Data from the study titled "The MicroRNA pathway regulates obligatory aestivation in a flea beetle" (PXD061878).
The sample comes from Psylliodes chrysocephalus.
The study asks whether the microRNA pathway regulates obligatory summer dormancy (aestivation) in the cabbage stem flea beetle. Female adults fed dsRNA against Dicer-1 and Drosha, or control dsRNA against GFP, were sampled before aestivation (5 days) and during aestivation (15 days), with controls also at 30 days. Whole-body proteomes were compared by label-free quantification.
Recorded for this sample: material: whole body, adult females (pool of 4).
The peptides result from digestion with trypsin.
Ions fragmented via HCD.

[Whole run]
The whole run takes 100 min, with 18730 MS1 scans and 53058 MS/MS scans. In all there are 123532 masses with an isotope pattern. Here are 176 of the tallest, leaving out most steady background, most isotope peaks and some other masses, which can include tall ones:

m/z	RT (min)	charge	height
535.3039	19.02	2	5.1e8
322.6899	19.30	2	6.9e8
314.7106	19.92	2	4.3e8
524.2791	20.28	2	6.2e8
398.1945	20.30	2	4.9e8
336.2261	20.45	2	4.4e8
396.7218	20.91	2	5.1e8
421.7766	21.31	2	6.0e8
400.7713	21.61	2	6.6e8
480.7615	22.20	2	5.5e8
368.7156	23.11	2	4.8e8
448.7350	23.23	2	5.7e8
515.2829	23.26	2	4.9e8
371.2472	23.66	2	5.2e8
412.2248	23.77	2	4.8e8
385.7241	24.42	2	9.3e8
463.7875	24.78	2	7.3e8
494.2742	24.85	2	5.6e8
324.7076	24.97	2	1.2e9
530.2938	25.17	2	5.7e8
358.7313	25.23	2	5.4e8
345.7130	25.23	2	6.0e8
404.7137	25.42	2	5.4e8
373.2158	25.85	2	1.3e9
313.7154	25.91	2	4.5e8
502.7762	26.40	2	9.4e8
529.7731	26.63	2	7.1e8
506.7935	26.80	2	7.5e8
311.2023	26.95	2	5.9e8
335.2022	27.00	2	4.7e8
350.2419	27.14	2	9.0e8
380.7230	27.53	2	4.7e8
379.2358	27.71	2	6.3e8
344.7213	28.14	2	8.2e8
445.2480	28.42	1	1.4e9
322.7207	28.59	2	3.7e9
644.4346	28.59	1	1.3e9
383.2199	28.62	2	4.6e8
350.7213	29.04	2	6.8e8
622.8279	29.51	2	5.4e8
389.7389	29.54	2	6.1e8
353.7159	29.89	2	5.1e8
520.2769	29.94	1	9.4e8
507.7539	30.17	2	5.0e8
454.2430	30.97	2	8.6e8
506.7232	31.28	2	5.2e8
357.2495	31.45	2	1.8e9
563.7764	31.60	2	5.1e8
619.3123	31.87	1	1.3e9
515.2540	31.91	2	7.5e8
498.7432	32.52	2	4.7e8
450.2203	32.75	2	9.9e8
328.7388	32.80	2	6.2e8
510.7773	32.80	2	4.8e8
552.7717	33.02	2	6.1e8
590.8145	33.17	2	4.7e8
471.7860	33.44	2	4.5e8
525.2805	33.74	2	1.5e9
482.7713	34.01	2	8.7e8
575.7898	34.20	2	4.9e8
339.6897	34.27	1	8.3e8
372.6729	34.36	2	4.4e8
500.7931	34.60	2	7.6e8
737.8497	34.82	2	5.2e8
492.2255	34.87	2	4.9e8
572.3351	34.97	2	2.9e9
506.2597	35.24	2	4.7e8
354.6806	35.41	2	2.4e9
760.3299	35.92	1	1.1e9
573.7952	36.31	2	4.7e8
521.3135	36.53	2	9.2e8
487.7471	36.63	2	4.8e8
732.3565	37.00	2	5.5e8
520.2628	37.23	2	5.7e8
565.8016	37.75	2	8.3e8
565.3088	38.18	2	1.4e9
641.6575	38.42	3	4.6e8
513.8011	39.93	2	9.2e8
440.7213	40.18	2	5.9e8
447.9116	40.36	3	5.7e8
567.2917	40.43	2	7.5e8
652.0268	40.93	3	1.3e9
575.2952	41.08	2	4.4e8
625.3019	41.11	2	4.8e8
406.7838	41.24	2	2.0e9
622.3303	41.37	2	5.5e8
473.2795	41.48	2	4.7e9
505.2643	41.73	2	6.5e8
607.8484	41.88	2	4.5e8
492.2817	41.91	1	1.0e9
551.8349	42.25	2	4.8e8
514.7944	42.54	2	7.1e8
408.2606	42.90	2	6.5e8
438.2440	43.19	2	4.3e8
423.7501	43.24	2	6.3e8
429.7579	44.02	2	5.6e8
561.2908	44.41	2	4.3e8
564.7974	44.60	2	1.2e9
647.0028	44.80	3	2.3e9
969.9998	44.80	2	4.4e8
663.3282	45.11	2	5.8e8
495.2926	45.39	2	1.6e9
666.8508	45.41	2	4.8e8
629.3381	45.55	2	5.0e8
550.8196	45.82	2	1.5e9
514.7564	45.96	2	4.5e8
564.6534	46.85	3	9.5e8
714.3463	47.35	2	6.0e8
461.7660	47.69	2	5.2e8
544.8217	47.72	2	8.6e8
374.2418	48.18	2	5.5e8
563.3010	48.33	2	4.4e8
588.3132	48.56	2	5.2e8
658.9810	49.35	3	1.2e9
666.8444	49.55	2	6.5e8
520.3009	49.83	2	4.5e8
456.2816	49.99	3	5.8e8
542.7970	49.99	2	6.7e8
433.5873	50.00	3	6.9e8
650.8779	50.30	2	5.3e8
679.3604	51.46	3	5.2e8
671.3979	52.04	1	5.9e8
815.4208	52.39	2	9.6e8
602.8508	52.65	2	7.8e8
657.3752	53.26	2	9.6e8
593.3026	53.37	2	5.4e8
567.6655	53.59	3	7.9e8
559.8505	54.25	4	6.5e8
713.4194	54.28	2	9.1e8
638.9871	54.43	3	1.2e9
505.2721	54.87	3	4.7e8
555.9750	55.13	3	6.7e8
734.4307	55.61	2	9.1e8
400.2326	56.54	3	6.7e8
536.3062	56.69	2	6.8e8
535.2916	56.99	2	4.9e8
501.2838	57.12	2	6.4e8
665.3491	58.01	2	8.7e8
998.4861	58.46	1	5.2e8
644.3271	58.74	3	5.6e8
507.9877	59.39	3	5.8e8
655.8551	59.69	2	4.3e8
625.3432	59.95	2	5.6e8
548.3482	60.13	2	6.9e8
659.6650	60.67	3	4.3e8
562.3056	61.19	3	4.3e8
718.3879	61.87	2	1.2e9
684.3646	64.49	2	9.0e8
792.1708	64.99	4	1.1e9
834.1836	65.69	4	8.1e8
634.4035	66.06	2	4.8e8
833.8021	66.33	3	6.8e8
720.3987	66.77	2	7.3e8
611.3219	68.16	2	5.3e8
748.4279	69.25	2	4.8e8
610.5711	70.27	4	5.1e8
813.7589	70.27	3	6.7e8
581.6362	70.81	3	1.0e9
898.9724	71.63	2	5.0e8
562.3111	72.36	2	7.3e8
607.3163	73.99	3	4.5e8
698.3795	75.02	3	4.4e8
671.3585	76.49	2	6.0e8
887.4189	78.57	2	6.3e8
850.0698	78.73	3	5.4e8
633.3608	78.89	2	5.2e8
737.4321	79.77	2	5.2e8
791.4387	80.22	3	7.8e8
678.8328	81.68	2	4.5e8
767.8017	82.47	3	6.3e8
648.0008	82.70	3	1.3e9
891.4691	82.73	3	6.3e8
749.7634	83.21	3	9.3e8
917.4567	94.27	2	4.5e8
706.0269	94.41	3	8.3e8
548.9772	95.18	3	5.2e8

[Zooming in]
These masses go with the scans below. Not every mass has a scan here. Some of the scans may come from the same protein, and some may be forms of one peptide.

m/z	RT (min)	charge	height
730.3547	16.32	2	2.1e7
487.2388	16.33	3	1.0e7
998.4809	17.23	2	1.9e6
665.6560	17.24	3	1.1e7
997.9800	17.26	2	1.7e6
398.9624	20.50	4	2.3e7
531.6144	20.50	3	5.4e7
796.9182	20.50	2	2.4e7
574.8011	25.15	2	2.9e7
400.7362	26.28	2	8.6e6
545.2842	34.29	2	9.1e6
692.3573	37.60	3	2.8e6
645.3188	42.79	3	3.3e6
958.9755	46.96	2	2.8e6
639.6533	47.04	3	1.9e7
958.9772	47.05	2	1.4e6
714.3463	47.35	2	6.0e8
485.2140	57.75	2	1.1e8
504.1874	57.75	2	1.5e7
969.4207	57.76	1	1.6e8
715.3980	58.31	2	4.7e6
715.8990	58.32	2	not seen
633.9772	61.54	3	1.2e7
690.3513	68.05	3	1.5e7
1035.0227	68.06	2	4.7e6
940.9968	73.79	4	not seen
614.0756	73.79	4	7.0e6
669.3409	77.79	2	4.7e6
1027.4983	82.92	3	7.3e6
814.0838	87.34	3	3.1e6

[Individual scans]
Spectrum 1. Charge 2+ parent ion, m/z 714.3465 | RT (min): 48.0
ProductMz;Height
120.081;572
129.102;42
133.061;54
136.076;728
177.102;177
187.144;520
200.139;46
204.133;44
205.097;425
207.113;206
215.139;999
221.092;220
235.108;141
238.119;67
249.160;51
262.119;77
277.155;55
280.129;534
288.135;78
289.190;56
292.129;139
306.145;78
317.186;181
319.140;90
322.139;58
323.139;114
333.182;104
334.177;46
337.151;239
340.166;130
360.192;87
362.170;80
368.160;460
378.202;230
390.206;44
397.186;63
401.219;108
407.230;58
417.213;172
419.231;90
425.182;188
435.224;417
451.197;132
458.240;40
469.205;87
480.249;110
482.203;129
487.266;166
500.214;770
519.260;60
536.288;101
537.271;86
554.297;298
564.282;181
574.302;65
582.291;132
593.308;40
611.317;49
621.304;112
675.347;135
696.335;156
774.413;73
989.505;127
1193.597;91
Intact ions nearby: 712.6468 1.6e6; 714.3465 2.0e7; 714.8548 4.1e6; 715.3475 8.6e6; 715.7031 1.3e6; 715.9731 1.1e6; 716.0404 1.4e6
Annotation: 204.133: y2, 487.266: y4, 574.302: y5, 675.347: y6, 774.413: y7, 989.505: y9, 1193.597: y11, 235.108: b2, 292.129: b3, 129.102: y1-18, 207.113: a2, 368.160: internal YGF, 120.081: imm F, 136.076: imm Y
Hits:
1. AYGFSQVTSPWGK: fairly confident

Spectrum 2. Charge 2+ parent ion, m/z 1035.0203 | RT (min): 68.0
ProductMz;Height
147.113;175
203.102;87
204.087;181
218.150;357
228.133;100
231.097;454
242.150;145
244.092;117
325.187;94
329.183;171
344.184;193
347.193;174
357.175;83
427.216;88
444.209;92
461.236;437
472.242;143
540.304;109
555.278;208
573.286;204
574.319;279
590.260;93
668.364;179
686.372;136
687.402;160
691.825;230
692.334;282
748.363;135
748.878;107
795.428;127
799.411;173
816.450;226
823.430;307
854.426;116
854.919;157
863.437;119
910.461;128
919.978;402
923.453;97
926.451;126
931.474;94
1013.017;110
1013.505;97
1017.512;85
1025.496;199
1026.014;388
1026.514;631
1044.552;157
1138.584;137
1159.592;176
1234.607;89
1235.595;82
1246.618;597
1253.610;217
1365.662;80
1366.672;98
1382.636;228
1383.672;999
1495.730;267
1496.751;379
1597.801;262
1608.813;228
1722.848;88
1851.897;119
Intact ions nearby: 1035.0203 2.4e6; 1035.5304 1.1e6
Annotation: 147.113: y1, 218.150: y2, 347.193: y3, 461.236: y4, 574.319: y5, 687.402: y6, 816.450: y7, 931.474: y8, 1044.552: y9, 1159.592: y10, 1246.618: y11, 1383.672: y12, 692.334: y12^2, 1496.751: y13, 748.878: y13^2, 1597.801: y14, 799.411: y14^2, 863.437: y15^2, 919.978: y16^2, 231.097: b2, 344.184: b3, 472.242: b4, 573.286: b5, 686.372: b6, 823.430: b7, 910.461: b8, 1025.496: b9, 1138.584: b10, 1253.610: b11, 1382.636: b12, 691.825: b12^2, 1495.730: b13, 748.363: b13^2, 1608.813: b14, 1722.848: b15, 1851.897: b16, 926.451: b16^2, 329.183: y3-18, 444.209: y4-17, 1365.662: y12-18, 854.426: y15-18^2, 854.919: y15-17^2, 555.278: b5-18, 668.364: b6-18, 1235.595: b11-18, 203.102: a2, 1026.014: p-18^2, 1026.514: p-17^2, 228.133: internal LN, 242.150: internal LQ, 244.092: internal NE, 357.175: internal LNE, 1366.672: y12-18 M+1
Hits:
1. TELQTLHSDLDELLNEAK: confident

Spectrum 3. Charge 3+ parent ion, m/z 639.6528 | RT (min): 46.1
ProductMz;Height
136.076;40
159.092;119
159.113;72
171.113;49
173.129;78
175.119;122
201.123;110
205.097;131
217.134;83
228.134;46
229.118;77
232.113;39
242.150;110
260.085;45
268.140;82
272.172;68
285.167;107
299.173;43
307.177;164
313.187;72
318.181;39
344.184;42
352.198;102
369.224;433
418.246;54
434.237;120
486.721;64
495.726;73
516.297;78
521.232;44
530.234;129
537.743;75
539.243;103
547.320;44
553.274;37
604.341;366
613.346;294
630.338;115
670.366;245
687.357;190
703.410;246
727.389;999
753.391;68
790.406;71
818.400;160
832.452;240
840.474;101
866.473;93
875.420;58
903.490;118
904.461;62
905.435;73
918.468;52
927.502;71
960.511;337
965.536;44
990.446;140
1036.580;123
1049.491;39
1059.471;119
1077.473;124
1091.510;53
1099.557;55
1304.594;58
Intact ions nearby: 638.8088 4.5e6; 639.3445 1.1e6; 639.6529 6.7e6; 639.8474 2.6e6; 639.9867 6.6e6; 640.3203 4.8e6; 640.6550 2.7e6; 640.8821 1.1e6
Annotation: 175.119: y1, 272.172: y2, 369.224: y3, 516.297: y4, 613.346: y5, 307.177: y5^2, 670.366: y6, 727.389: y7, 840.474: y8, 927.502: y9, 1099.557: y11, 285.167: b2, 630.338: b5, 687.357: b6, 344.184: b6^2, 818.400: b7, 875.420: b8, 990.446: b9, 495.726: b9^2, 1077.473: b10, 539.243: b10^2, 1304.594: b13, 352.198: y3-17, 268.140: b2-17, 486.721: b9-18^2, 1059.471: b10-18, 530.234: b10-18^2, 790.406: a7, 171.113: internal LG, 173.129: internal SL-28, 201.123: internal SL, 205.097: internal FG, 228.134: internal LGG
Hits:
1. QRPTFGMGDSLGGPFPPR: confident

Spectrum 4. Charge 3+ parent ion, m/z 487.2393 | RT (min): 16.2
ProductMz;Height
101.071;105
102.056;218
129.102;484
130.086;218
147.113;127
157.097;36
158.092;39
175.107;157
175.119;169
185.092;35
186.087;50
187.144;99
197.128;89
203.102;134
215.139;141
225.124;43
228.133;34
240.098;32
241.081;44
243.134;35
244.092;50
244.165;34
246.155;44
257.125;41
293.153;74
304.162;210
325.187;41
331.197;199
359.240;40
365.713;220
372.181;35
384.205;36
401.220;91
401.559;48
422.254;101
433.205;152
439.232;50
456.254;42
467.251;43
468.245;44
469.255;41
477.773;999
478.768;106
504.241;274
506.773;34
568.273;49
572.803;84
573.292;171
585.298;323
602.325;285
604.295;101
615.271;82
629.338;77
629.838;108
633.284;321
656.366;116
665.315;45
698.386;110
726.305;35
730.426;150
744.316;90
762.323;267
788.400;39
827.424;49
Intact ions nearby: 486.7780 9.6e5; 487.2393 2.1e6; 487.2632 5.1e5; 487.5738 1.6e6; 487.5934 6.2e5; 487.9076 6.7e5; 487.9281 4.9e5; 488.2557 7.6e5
Annotation: 175.119: y1, 304.162: y2, 433.205: y3, 504.241: y4, 633.284: y5, 762.323: y6, 456.254: b4, 585.298: b5, 293.153: b5^2, 698.386: b6, 827.424: b7, 158.092: y1-17, 615.271: y5-18, 744.316: y6-18, 439.232: b4-17, 568.273: b5-17, 101.071: imm Q, 102.056: imm E
Hits:
1. KAQQELEEAEER: confident

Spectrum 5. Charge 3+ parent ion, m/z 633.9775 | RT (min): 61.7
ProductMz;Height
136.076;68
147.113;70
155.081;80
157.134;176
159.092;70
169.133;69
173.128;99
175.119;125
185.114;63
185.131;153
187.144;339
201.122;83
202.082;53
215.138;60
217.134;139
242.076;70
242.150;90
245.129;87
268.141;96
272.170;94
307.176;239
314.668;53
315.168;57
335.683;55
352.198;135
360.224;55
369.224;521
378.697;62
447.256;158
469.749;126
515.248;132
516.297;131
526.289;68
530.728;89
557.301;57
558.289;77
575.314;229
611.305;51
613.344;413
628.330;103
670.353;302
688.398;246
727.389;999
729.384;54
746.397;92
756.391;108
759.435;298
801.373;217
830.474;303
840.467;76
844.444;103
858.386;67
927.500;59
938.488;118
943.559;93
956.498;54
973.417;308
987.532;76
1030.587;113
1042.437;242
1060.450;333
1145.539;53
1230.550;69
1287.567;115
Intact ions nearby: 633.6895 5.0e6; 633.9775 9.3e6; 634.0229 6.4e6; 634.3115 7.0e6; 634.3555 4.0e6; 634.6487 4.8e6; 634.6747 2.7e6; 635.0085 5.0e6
Compared with scan 3, the neutral mass is about 17.03 Da lighter. The peaks in common include that scan's y2, y3, y4, y5, y5^2, y7, y8 and y9. Shifted by that mass: that scan's b2 to 268.141, b7 to 801.373, b8 to 858.386, b9 to 973.417, b10 to 1060.450.
Annotation: 175.119: y1, 272.170: y2, 369.224: y3, 185.114: y3^2, 516.297: y4, 613.344: y5, 307.176: y5^2, 335.683: y6^2, 727.389: y7, 840.467: y8, 927.500: y9, 268.141: b2, 801.373: b7, 858.386: b8, 973.417: b9, 1060.450: b10, 530.728: b10^2, 1230.550: b12, 1287.567: b13, 352.198: y3-17, 1042.437: b10-18, 155.081: internal GP, 173.128: internal SL-28, 201.122: internal SL, 217.134: internal PF-28, 245.129: internal PF, 315.168: internal SLGG
Hits:
1. [Gln->pyro-Glu]-QRPTFGMGDSLGGPFPPR: confident

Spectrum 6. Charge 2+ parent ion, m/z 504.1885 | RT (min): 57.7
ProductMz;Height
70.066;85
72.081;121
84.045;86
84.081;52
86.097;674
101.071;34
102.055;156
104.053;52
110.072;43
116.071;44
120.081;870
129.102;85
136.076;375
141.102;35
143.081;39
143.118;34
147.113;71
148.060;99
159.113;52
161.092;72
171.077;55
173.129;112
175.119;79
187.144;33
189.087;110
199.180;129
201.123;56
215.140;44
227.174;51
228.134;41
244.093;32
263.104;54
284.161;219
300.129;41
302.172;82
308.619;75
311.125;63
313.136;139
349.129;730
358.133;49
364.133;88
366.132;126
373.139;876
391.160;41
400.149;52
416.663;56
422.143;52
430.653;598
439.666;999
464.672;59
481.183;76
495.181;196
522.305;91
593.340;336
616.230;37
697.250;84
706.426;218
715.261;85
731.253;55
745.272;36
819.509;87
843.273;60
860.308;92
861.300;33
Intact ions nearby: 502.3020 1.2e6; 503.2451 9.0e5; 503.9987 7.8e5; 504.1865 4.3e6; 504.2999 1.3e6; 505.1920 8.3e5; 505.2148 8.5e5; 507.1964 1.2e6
Annotation: no assignments
Hits: no reliable match

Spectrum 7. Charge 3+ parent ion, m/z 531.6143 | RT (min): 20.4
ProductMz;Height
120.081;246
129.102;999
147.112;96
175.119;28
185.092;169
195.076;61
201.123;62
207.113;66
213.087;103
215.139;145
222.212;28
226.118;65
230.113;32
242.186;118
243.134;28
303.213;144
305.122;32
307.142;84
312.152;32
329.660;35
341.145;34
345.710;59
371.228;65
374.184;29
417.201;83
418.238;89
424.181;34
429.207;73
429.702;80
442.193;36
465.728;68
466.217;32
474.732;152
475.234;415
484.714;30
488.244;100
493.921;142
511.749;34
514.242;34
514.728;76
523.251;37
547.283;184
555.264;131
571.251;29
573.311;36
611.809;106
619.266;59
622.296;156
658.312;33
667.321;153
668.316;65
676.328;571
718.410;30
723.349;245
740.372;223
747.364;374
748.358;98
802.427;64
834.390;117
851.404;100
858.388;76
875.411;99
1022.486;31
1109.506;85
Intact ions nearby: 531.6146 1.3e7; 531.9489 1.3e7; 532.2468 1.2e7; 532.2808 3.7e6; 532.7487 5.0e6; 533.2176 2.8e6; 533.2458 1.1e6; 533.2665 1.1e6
Annotation: 147.112: y1, 303.213: y2, 418.238: y3, 547.283: y4, 676.328: y5, 747.364: y6, 374.184: y6^2, 875.411: y7, 1022.486: y8, 511.749: y8^2, 1109.506: y9, 555.264: y9^2, 611.809: y10^2, 740.372: y12^2, 493.921: y12^3, 242.186: b2, 371.228: b3, 718.410: b6, 129.102: y1-18, 658.312: y5-18, 329.660: y5-18^2, 858.388: y7-17, 429.207: y7-18^2, 429.702: y7-17^2, 667.321: y11-18^2, 201.123: internal LS, 215.139: internal EL-28, 243.134: internal EL, 120.081: imm F
Hits:
1. IKELSFQAEEDRK: confident
Likely co-fragmented peptide: DPQTFPAC[Carbamidomethyl]K (2+, m/z 532.25): 213.087: b2, 307.142: y2, 341.145: b3, 442.193: b4, 475.234: y4, 622.296: y5, 723.349: y6, 851.404: y7

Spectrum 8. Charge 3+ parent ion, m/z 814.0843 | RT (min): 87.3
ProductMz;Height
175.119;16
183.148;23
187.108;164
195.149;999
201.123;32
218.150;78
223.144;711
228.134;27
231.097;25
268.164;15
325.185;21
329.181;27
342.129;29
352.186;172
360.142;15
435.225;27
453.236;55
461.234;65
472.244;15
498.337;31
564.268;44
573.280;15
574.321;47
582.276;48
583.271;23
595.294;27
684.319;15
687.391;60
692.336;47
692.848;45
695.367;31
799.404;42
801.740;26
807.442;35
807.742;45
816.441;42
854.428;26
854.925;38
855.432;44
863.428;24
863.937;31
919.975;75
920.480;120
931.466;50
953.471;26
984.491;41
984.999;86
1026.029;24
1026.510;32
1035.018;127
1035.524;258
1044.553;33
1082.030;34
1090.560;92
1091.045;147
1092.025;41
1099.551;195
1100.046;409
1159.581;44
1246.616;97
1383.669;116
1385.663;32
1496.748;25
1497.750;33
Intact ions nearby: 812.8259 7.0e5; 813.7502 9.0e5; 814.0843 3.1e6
Annotation: no assignments
Hits: no confident match

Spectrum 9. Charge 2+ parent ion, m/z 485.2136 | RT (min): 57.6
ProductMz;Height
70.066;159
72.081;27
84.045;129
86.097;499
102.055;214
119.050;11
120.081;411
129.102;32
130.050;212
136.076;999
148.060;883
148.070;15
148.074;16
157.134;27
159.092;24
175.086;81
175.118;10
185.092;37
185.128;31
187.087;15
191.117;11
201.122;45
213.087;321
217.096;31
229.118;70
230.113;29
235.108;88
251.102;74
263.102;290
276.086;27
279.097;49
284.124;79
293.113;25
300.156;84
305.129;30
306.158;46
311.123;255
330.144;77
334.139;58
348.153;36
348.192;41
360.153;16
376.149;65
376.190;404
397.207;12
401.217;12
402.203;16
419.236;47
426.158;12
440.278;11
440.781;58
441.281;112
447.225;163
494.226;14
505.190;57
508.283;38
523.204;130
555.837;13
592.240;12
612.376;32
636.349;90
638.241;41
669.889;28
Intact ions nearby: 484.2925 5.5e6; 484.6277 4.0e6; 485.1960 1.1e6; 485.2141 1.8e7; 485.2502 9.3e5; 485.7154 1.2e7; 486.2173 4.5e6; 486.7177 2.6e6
Annotation: 148.060: y1, 311.123: y2, 523.204: y4, 263.102: b2, 376.190: b3, 447.225: b4, 130.050: y1-18, 293.113: y2-18, 505.190: y4-18, 235.108: a2, 348.192: a3, 157.134: internal LA-28, 185.092: internal PD-28, 185.128: internal LA, 201.122: internal DL-28, 213.087: internal PD, 229.118: internal DL, 251.102: internal DY-28, 279.097: internal DY, 284.124: internal APD, 300.156: internal DLA, 376.149: internal PDY, 397.207: internal DLAP, 70.066: imm P, 84.045: imm E-18, 86.097: imm L/I, 102.055: imm E, 120.081: imm F, 136.076: imm Y
Hits:
1. FDLAPDYE: confident

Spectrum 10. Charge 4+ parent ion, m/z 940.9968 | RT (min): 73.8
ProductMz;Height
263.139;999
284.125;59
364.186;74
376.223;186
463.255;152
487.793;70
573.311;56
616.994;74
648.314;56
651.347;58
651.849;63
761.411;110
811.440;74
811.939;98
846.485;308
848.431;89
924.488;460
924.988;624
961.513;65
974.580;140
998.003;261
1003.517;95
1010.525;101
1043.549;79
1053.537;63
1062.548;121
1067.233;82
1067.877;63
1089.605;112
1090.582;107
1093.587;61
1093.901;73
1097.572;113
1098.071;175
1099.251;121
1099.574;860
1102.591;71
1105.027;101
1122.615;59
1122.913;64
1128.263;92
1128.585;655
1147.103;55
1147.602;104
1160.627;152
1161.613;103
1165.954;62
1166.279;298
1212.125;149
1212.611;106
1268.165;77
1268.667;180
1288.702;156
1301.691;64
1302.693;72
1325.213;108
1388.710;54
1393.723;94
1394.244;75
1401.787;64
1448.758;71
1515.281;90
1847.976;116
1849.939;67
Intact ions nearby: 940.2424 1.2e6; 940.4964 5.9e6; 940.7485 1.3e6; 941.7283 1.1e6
Annotation: no assignments
Hits: unassigned

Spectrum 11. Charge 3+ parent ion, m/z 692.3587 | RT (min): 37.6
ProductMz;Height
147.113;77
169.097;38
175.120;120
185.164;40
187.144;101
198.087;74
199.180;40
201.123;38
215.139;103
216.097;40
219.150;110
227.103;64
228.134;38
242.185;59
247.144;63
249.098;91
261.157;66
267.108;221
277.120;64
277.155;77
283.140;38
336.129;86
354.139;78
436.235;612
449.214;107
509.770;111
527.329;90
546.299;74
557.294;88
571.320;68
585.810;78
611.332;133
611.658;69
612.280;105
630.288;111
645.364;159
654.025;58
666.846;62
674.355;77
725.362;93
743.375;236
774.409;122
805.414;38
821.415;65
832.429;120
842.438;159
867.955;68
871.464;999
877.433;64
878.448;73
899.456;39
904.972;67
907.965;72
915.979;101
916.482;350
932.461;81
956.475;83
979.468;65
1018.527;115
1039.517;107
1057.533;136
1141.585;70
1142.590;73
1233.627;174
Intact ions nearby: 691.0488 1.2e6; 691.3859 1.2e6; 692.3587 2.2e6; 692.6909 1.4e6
Annotation: 175.120: y1, 546.299: y4, 645.364: y5, 774.409: y6, 871.464: y7, 436.235: y7^2, 1018.527: y8, 509.770: y8^2, 1233.627: y11, 666.846: y12^2, 904.972: y16^2, 267.108: b2, 354.139: b3, 630.288: b5, 743.375: b6, 842.438: b7, 899.456: b8, 956.475: b9, 1057.533: b10, 249.098: b2-18, 336.129: b3-18, 449.214: b4-18, 612.280: b5-18, 725.362: b6-18, 1039.517: b10-18, 198.087: internal GGT-18, 201.123: internal SI, 216.097: internal GGT, 227.103: internal PE, 277.155: internal IY
Hits:
1. EHSIYLVGGTFPEVENKR: confident

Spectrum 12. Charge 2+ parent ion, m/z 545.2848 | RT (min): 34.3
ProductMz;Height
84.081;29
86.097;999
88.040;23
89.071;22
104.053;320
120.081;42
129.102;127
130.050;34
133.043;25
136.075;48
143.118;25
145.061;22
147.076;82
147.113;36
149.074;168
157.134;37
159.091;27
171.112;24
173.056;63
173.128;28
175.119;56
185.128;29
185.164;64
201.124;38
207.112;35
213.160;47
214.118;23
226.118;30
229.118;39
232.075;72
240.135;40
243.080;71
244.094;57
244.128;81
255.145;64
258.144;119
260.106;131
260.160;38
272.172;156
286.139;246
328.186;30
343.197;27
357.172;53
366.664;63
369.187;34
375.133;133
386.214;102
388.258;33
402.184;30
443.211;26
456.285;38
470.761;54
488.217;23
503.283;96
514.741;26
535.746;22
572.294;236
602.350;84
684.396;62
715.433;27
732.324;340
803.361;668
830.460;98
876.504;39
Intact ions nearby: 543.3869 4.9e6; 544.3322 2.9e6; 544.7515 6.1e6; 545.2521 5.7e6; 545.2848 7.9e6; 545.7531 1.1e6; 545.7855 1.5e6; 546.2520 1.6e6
Annotation: 147.076: y1, 260.160: y2, 388.258: y3, 503.283: y4, 602.350: y5, 715.433: y6, 830.460: y7, 260.106: b2, 375.133: b3, 488.217: b4, 130.050: y1-17, 470.761: y8-18^2, 243.080: b2-17, 328.186: internal DLV, 343.197: internal VDK, 443.211: internal DLVD, 456.285: internal LVDK, 84.081: imm K-17, 86.097: imm L/I, 88.040: imm D, 104.053: imm M
Hits:
1. MQDLVDKLQ: confident

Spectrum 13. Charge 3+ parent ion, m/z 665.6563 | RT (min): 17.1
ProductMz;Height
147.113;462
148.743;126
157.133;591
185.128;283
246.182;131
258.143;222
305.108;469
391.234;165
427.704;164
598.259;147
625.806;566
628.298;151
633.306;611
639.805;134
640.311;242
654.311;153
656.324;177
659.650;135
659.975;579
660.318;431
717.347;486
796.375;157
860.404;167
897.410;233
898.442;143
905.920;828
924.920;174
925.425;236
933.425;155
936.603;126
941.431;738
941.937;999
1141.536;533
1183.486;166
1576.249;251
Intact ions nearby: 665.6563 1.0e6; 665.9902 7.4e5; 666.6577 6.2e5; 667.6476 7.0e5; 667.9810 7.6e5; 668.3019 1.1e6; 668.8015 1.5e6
Annotation: 147.113: y1, 717.347: y6, 427.704: y7^2, 905.920: y15^2, 941.431: y16^2, 185.128: b2, 1141.536: b10, 639.805: b11^2, 796.375: b14^2, 860.404: b15^2, 924.920: b16^2, 258.143: y2-18, 628.298: y5-18, 897.410: y15-17^2, 157.133: a2, 659.650: p-18^3, 659.975: p-17^3, 925.425: b16^2 M+1, 941.937: y16^2 M+1
Hits:
1. LADELRAEQDHAQNQEK: fairly confident

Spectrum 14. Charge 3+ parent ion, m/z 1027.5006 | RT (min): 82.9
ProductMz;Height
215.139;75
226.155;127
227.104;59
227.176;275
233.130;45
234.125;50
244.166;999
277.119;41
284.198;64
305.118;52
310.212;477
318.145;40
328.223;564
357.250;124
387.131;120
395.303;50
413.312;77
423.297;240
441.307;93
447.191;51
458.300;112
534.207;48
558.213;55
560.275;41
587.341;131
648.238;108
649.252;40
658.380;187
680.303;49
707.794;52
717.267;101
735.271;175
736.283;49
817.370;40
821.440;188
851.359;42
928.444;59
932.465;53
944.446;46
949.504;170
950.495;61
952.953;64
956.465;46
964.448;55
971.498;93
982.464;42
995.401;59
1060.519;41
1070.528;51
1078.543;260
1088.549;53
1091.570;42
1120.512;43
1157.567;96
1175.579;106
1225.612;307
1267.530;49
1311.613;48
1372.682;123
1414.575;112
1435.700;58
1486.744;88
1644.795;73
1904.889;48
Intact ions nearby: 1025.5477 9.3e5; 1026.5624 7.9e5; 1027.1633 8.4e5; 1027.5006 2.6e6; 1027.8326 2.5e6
Annotation: 244.166: y2, 357.250: y3, 458.300: y4, 587.341: y5, 658.380: y6, 821.440: y7, 949.504: y8, 1078.543: y9, 1225.612: y10, 1372.682: y11, 1644.795: y14, 1904.889: y16, 952.953: y16^2, 227.176: b2, 328.223: b3, 441.307: b4, 1088.549: b9, 1175.579: b10, 1435.700: b12, 226.155: y2-18, 932.465: y8-17, 944.446: y16-17^2, 310.212: b3-18, 423.297: b4-18, 1070.528: b9-18, 1157.567: b10-18, 413.312: a4, 215.139: internal IT, 227.104: internal PE, 277.119: internal FE, 318.145: internal PYG, 387.131: internal PEC[Carbamidomethyl], 680.303: internal PYGTNF
Hits:
1. LITLPEC[Carbamidomethyl]FNSPYGTNFFEQYAETIPK as its M+1 isotope: confident

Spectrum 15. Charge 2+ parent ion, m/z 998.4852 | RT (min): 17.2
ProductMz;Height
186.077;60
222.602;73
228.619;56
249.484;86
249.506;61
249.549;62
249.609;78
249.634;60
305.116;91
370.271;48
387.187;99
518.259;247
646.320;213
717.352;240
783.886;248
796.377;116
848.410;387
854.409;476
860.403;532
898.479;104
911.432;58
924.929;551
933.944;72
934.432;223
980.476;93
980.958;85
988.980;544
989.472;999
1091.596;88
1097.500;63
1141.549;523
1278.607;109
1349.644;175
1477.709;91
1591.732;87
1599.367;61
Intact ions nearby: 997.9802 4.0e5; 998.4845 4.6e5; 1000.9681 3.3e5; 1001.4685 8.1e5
Annotation: 518.259: y4, 646.320: y5, 717.352: y6, 854.409: y7, 1097.500: y9, 783.886: y13^2, 848.410: y14^2, 1141.549: b10, 1278.607: b11, 1349.644: b12, 1477.709: b13, 1591.732: b14, 796.377: b14^2, 860.403: b15^2, 924.929: b16^2, 387.187: y3-17, 988.980: p-18^2, 989.472: p-17^2
Hits:
1. LADELRAEQDHAQNQEK as its M+1 isotope: confident

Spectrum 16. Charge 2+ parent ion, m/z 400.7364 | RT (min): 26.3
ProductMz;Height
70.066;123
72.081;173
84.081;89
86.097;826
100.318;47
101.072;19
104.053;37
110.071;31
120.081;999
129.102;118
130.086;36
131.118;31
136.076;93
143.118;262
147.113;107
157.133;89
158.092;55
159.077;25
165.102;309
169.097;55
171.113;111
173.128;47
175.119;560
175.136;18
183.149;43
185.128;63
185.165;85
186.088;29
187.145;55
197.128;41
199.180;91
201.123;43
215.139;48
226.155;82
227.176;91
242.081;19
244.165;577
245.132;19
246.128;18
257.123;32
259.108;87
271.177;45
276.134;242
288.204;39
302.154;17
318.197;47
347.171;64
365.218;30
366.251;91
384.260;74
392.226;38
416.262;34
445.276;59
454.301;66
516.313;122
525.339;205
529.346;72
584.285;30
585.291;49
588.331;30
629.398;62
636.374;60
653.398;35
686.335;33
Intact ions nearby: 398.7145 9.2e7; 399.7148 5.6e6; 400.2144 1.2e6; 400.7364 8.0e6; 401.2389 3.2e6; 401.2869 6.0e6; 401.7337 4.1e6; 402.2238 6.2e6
Annotation: 147.113: y1, 244.165: y2, 454.301: y4, 525.339: y5, 653.398: y6, 276.134: b2, 347.171: b3, 129.102: y1-18, 130.086: y1-17, 226.155: y2-18, 636.374: y6-17, 259.108: b2-17, 392.226: p-17^2, 169.097: internal AP, 70.066: imm P, 84.081: imm K-17, 86.097: imm L/I, 101.072: imm Q, 120.081: imm F
Hits:
1. FQAPIPK: confident

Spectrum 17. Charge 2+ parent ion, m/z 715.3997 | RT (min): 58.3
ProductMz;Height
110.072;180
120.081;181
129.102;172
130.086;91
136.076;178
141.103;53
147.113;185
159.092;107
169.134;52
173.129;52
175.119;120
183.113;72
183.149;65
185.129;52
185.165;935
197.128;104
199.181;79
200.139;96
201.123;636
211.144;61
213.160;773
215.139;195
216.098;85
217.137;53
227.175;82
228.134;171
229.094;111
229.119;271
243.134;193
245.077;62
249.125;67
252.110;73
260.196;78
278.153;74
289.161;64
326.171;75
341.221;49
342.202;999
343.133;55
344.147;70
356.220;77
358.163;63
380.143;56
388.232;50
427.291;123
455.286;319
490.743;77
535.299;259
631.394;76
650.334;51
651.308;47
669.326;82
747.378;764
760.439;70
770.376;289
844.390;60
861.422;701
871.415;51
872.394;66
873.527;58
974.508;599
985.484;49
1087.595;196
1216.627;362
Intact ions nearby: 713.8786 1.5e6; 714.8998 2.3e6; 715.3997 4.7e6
Annotation: 175.119: y1, 289.161: y2, 388.232: y3, 535.299: y4, 747.378: y6, 861.422: y7, 974.508: y8, 1087.595: y9, 1216.627: y10, 213.160: b2, 342.202: b3, 455.286: b4, 844.390: y7-17, 185.165: a2, 427.291: a4, 199.181: internal II-28, 200.139: internal IN-28, 201.123: internal VE-28, 215.139: internal EI-28, 227.175: internal II, 228.134: internal IN, 229.119: internal VE, 243.134: internal EI, 341.221: internal IIN, 356.220: internal EII, 120.081: imm F
Hits:
1. LVEIINPDFVNR as its M+1 isotope: confident

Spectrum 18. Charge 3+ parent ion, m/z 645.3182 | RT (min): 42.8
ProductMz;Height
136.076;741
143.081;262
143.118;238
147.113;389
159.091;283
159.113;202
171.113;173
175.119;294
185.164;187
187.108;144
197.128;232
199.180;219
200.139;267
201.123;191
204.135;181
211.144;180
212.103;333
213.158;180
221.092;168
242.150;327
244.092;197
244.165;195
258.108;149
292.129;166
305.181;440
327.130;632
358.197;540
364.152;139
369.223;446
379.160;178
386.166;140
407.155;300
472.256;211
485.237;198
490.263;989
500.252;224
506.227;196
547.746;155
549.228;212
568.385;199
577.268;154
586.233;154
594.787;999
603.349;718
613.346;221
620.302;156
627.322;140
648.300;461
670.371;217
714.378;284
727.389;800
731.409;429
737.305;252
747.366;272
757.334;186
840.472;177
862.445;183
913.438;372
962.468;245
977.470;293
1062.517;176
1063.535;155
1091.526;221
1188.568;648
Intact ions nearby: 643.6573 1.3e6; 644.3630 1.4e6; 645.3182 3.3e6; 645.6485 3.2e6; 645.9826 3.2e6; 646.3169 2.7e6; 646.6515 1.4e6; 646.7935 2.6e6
Annotation: 175.119: y1, 369.223: y3, 613.346: y5, 670.371: y6, 727.389: y7, 840.472: y8, 212.103: internal GGP
Hits:
1. QRPTFGM[Oxidation]GDSLGGPFPPR as its M+1 isotope: fairly confident

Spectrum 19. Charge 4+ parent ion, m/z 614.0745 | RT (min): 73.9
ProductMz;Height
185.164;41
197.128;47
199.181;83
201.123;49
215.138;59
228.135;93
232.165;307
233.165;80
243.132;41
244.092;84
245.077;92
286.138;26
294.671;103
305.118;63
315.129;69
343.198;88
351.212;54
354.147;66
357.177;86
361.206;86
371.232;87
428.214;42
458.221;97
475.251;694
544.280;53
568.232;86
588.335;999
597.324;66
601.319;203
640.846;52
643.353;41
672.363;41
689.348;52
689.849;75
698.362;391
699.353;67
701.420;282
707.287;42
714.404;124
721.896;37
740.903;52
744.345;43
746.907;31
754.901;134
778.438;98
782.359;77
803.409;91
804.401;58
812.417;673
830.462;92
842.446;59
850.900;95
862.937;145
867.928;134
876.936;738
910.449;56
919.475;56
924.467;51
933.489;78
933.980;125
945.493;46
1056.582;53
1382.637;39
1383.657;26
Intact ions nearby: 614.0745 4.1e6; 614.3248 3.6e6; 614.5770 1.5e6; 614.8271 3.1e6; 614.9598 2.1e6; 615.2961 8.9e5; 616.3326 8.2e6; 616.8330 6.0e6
Annotation: 232.165: y2, 361.206: y3, 475.251: y4, 588.335: y5, 294.671: y5^2, 701.420: y6, 351.212: y6^2, 830.462: y7, 945.493: y8, 699.353: y12^2, 371.232: b3, 601.319: b5, 714.404: b6, 1056.582: b9, 597.324: b10^2, 640.846: b11^2, 698.362: b12^2, 754.901: b13^2, 812.417: b14^2, 876.936: b15^2, 933.489: b16^2, 215.138: y2-17, 343.198: y3-18, 458.221: y4-17, 689.348: b12-18^2, 689.849: b12-17^2, 803.409: b14-18^2, 867.928: b15-18^2, 924.467: b16-18^2, 228.135: internal LN, 243.132: internal LE, 244.092: internal NE, 245.077: internal DE, 315.129: internal NEA, 357.177: internal LNE, 428.214: internal LNEA
Hits:
1. KLETELQTLHSDLDELLNEAK[Methyl]: tentative
2. KLETELQTLHSDLDELLNE[Methyl]AK: doubtful
Localization is not certain.

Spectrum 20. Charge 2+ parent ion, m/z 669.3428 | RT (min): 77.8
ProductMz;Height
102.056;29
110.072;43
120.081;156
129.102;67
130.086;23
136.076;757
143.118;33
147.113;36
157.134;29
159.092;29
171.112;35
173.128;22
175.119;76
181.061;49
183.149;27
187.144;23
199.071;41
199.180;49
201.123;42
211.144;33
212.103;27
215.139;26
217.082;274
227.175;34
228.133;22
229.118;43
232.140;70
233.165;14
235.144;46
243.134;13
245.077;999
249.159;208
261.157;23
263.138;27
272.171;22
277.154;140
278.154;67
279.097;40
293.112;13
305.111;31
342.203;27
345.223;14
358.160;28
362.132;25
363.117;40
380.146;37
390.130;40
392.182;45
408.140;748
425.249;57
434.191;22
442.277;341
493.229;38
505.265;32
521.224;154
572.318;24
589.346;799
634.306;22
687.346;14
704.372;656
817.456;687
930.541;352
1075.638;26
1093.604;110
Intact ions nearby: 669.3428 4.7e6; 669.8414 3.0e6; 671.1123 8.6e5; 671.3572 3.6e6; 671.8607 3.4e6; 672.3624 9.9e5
Annotation: 175.119: y1, 232.140: y2, 345.223: y3, 442.277: y4, 589.346: y5, 704.372: y6, 817.456: y7, 930.541: y8, 1093.604: y9, 245.077: b2, 408.140: b3, 521.224: b4, 634.306: b5, 425.249: y4-17, 572.318: y5-17, 687.346: y6-17, 390.130: b3-18, 217.082: a2, 380.146: a3, 493.229: a4, 143.118: internal LG-28, 171.112: internal LG, 183.149: internal PL-28, 199.180: internal LL-28, 201.123: internal LD-28, 211.144: internal PL, 227.175: internal LL, 229.118: internal LD, 249.159: internal YL-28, 277.154: internal YL, 293.112: internal EY, 342.203: internal LLD, 505.265: internal YLLD, 102.056: imm E, 120.081: imm F, 136.076: imm Y
Hits:
1. DEYLLDFPLGR: confident

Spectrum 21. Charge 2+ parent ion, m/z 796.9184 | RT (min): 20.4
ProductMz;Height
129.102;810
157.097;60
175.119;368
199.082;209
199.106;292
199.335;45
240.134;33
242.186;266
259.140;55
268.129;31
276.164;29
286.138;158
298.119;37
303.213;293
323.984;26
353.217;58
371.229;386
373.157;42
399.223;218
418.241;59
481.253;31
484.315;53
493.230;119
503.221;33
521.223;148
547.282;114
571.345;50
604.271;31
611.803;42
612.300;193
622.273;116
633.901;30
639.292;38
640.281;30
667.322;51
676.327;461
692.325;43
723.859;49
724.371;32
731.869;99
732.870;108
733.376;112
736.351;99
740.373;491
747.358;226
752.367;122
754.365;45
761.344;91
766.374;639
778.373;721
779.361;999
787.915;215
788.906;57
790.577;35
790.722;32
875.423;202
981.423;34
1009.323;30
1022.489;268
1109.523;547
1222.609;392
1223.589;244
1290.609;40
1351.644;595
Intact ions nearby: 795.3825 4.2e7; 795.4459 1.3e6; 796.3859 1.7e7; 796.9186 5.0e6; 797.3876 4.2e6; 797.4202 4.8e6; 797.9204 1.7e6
The same neutral mass as scan 7, in a different charge state and at about the same time. The peaks in common include scan 7's y4, y5, y6, y7, y8, y9, y10^2 and y12^2.
Annotation: 303.213: y2, 418.241: y3, 547.282: y4, 676.327: y5, 747.358: y6, 875.423: y7, 1022.489: y8, 1109.523: y9, 1222.609: y10, 611.803: y10^2, 1351.644: y11, 740.373: y12^2, 242.186: b2, 371.229: b3, 484.315: b4, 571.345: b5, 1290.609: b11, 723.859: b12^2, 129.102: y1-18, 667.322: y11-18^2, 731.869: y12-17^2, 353.217: b3-18, 787.915: p-18^2
Hits:
1. IKELSFQAEEDRK: confident

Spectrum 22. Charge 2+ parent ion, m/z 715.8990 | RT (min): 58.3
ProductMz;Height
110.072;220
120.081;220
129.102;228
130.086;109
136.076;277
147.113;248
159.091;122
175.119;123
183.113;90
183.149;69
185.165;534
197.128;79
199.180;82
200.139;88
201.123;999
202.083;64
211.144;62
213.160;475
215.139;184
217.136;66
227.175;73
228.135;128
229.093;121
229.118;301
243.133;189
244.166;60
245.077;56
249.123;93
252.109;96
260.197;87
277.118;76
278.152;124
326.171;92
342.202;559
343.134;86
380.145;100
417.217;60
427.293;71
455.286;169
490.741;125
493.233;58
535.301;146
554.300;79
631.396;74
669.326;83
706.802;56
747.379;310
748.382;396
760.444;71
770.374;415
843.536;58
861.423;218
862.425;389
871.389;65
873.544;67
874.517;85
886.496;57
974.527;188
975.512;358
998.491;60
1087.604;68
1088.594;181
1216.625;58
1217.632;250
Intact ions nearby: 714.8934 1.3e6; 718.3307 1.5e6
Annotation: 175.119: y1, 535.301: y4, 747.379: y6, 861.423: y7, 1216.625: y10, 213.160: b2, 342.202: b3, 455.286: b4, 185.165: a2, 427.293: a4, 120.081: imm F, 748.382: y6 M+1, 862.425: y7 M+1, 1217.632: y10 M+1
Hits:
1. LVEIINPDFVNR as its M+2 isotope: confident

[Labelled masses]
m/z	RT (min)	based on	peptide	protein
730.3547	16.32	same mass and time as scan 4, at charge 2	KAQQELEEAEER	Myosin heavy chain, muscle (A0A9P0CBR1)
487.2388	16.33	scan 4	KAQQELEEAEER	Myosin heavy chain, muscle (A0A9P0CBR1)
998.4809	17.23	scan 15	LADELRAEQDHAQNQEK as its M+1 isotope	Myosin heavy chain, muscle (A0A9P0CBR1)
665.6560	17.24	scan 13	LADELRAEQDHAQNQEK	Myosin heavy chain, muscle (A0A9P0CBR1)
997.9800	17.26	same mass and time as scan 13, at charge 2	LADELRAEQDHAQNQEK	Myosin heavy chain, muscle (A0A9P0CBR1)
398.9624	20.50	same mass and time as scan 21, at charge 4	IKELSFQAEEDRK	Myosin heavy chain, muscle (A0A9P0CBR1)
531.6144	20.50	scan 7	IKELSFQAEEDRK	Myosin heavy chain, muscle (A0A9P0CBR1)
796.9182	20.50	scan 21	IKELSFQAEEDRK	Myosin heavy chain, muscle (A0A9P0CBR1)
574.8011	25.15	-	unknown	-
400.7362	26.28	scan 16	FQAPIPK	Carboxylic ester hydrolase (A0A9P0DEQ0)
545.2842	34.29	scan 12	MQDLVDKLQ	Myosin heavy chain, muscle (A0A9P0CBR1)
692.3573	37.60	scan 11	EHSIYLVGGTFPEVENKR	omega-amidase (A0A9P0CJT4)
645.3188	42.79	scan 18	QRPTFGM[Oxidation]GDSLGGPFPPR as its M+1 isotope	Myosin heavy chain, muscle (A0A9P0CBR1)
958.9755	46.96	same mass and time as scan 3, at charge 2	QRPTFGMGDSLGGPFPPR	Myosin heavy chain, muscle (A0A9P0CBR1)
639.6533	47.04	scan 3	QRPTFGMGDSLGGPFPPR	Myosin heavy chain, muscle (A0A9P0CBR1)
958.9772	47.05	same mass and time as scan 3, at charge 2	QRPTFGMGDSLGGPFPPR	Myosin heavy chain, muscle (A0A9P0CBR1)
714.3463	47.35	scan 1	AYGFSQVTSPWGK	omega-amidase (A0A9P0CJT4)
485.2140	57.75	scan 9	FDLAPDYE	Myosin heavy chain, muscle (A0A9P0CBR1)
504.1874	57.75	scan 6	unknown	-
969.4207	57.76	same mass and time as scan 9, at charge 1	FDLAPDYE	Myosin heavy chain, muscle (A0A9P0CBR1)
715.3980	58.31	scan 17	LVEIINPDFVNR as its M+1 isotope	Carboxylic ester hydrolase (A0A9P0DEQ0)
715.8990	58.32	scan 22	LVEIINPDFVNR as its M+2 isotope	Carboxylic ester hydrolase (A0A9P0DEQ0)
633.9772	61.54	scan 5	[Gln->pyro-Glu]-QRPTFGMGDSLGGPFPPR	Myosin heavy chain, muscle (A0A9P0CBR1)
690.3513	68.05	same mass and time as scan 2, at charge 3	TELQTLHSDLDELLNEAK	Myosin heavy chain, muscle (A0A9P0CBR1)
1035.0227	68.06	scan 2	TELQTLHSDLDELLNEAK	Myosin heavy chain, muscle (A0A9P0CBR1)
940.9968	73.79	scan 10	unknown	-
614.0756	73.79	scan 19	KLETELQTLHSDLDELLNEAK[Methyl] (only a guess)	Myosin heavy chain, muscle (A0A9P0CBR1), if the peptide is right
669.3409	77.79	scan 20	DEYLLDFPLGR	Carboxylic ester hydrolase (A0A9P0DEQ0)
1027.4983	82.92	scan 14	LITLPEC[Carbamidomethyl]FNSPYGTNFFEQYAETIPK as its M+1 isotope	omega-amidase (A0A9P0CJT4)
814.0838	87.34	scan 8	unknown	-

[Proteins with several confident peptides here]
- Scans 1, 11 and 14: 3 peptides of omega-amidase (PSYICH_LOCUS385, A0A9P0CJT4). These scans cover residues 39-64, 77-94 and 219-231 of its 276 residues.
- Scans 2, 3, 4, 5, 7, 9, 12, 13, 15, 18 and 21: 7 peptides of Myosin heavy chain, muscle (PSYICH_LOCUS1747, A0A9P0CBR1). These scans cover residues 1729-1746, 1762-1778, 1844-1856, 1861-1869, 1895-1906 and 1937-1962 of its 1962 residues. Scan 19 may belong here too.
- Scans 16, 17, 20 and 22: 3 peptides of Carboxylic ester hydrolase (PSYICH_LOCUS15023, A0A9P0DEQ0). These scans cover residues 26-36, 68-74 and 256-267 of its 569 residues.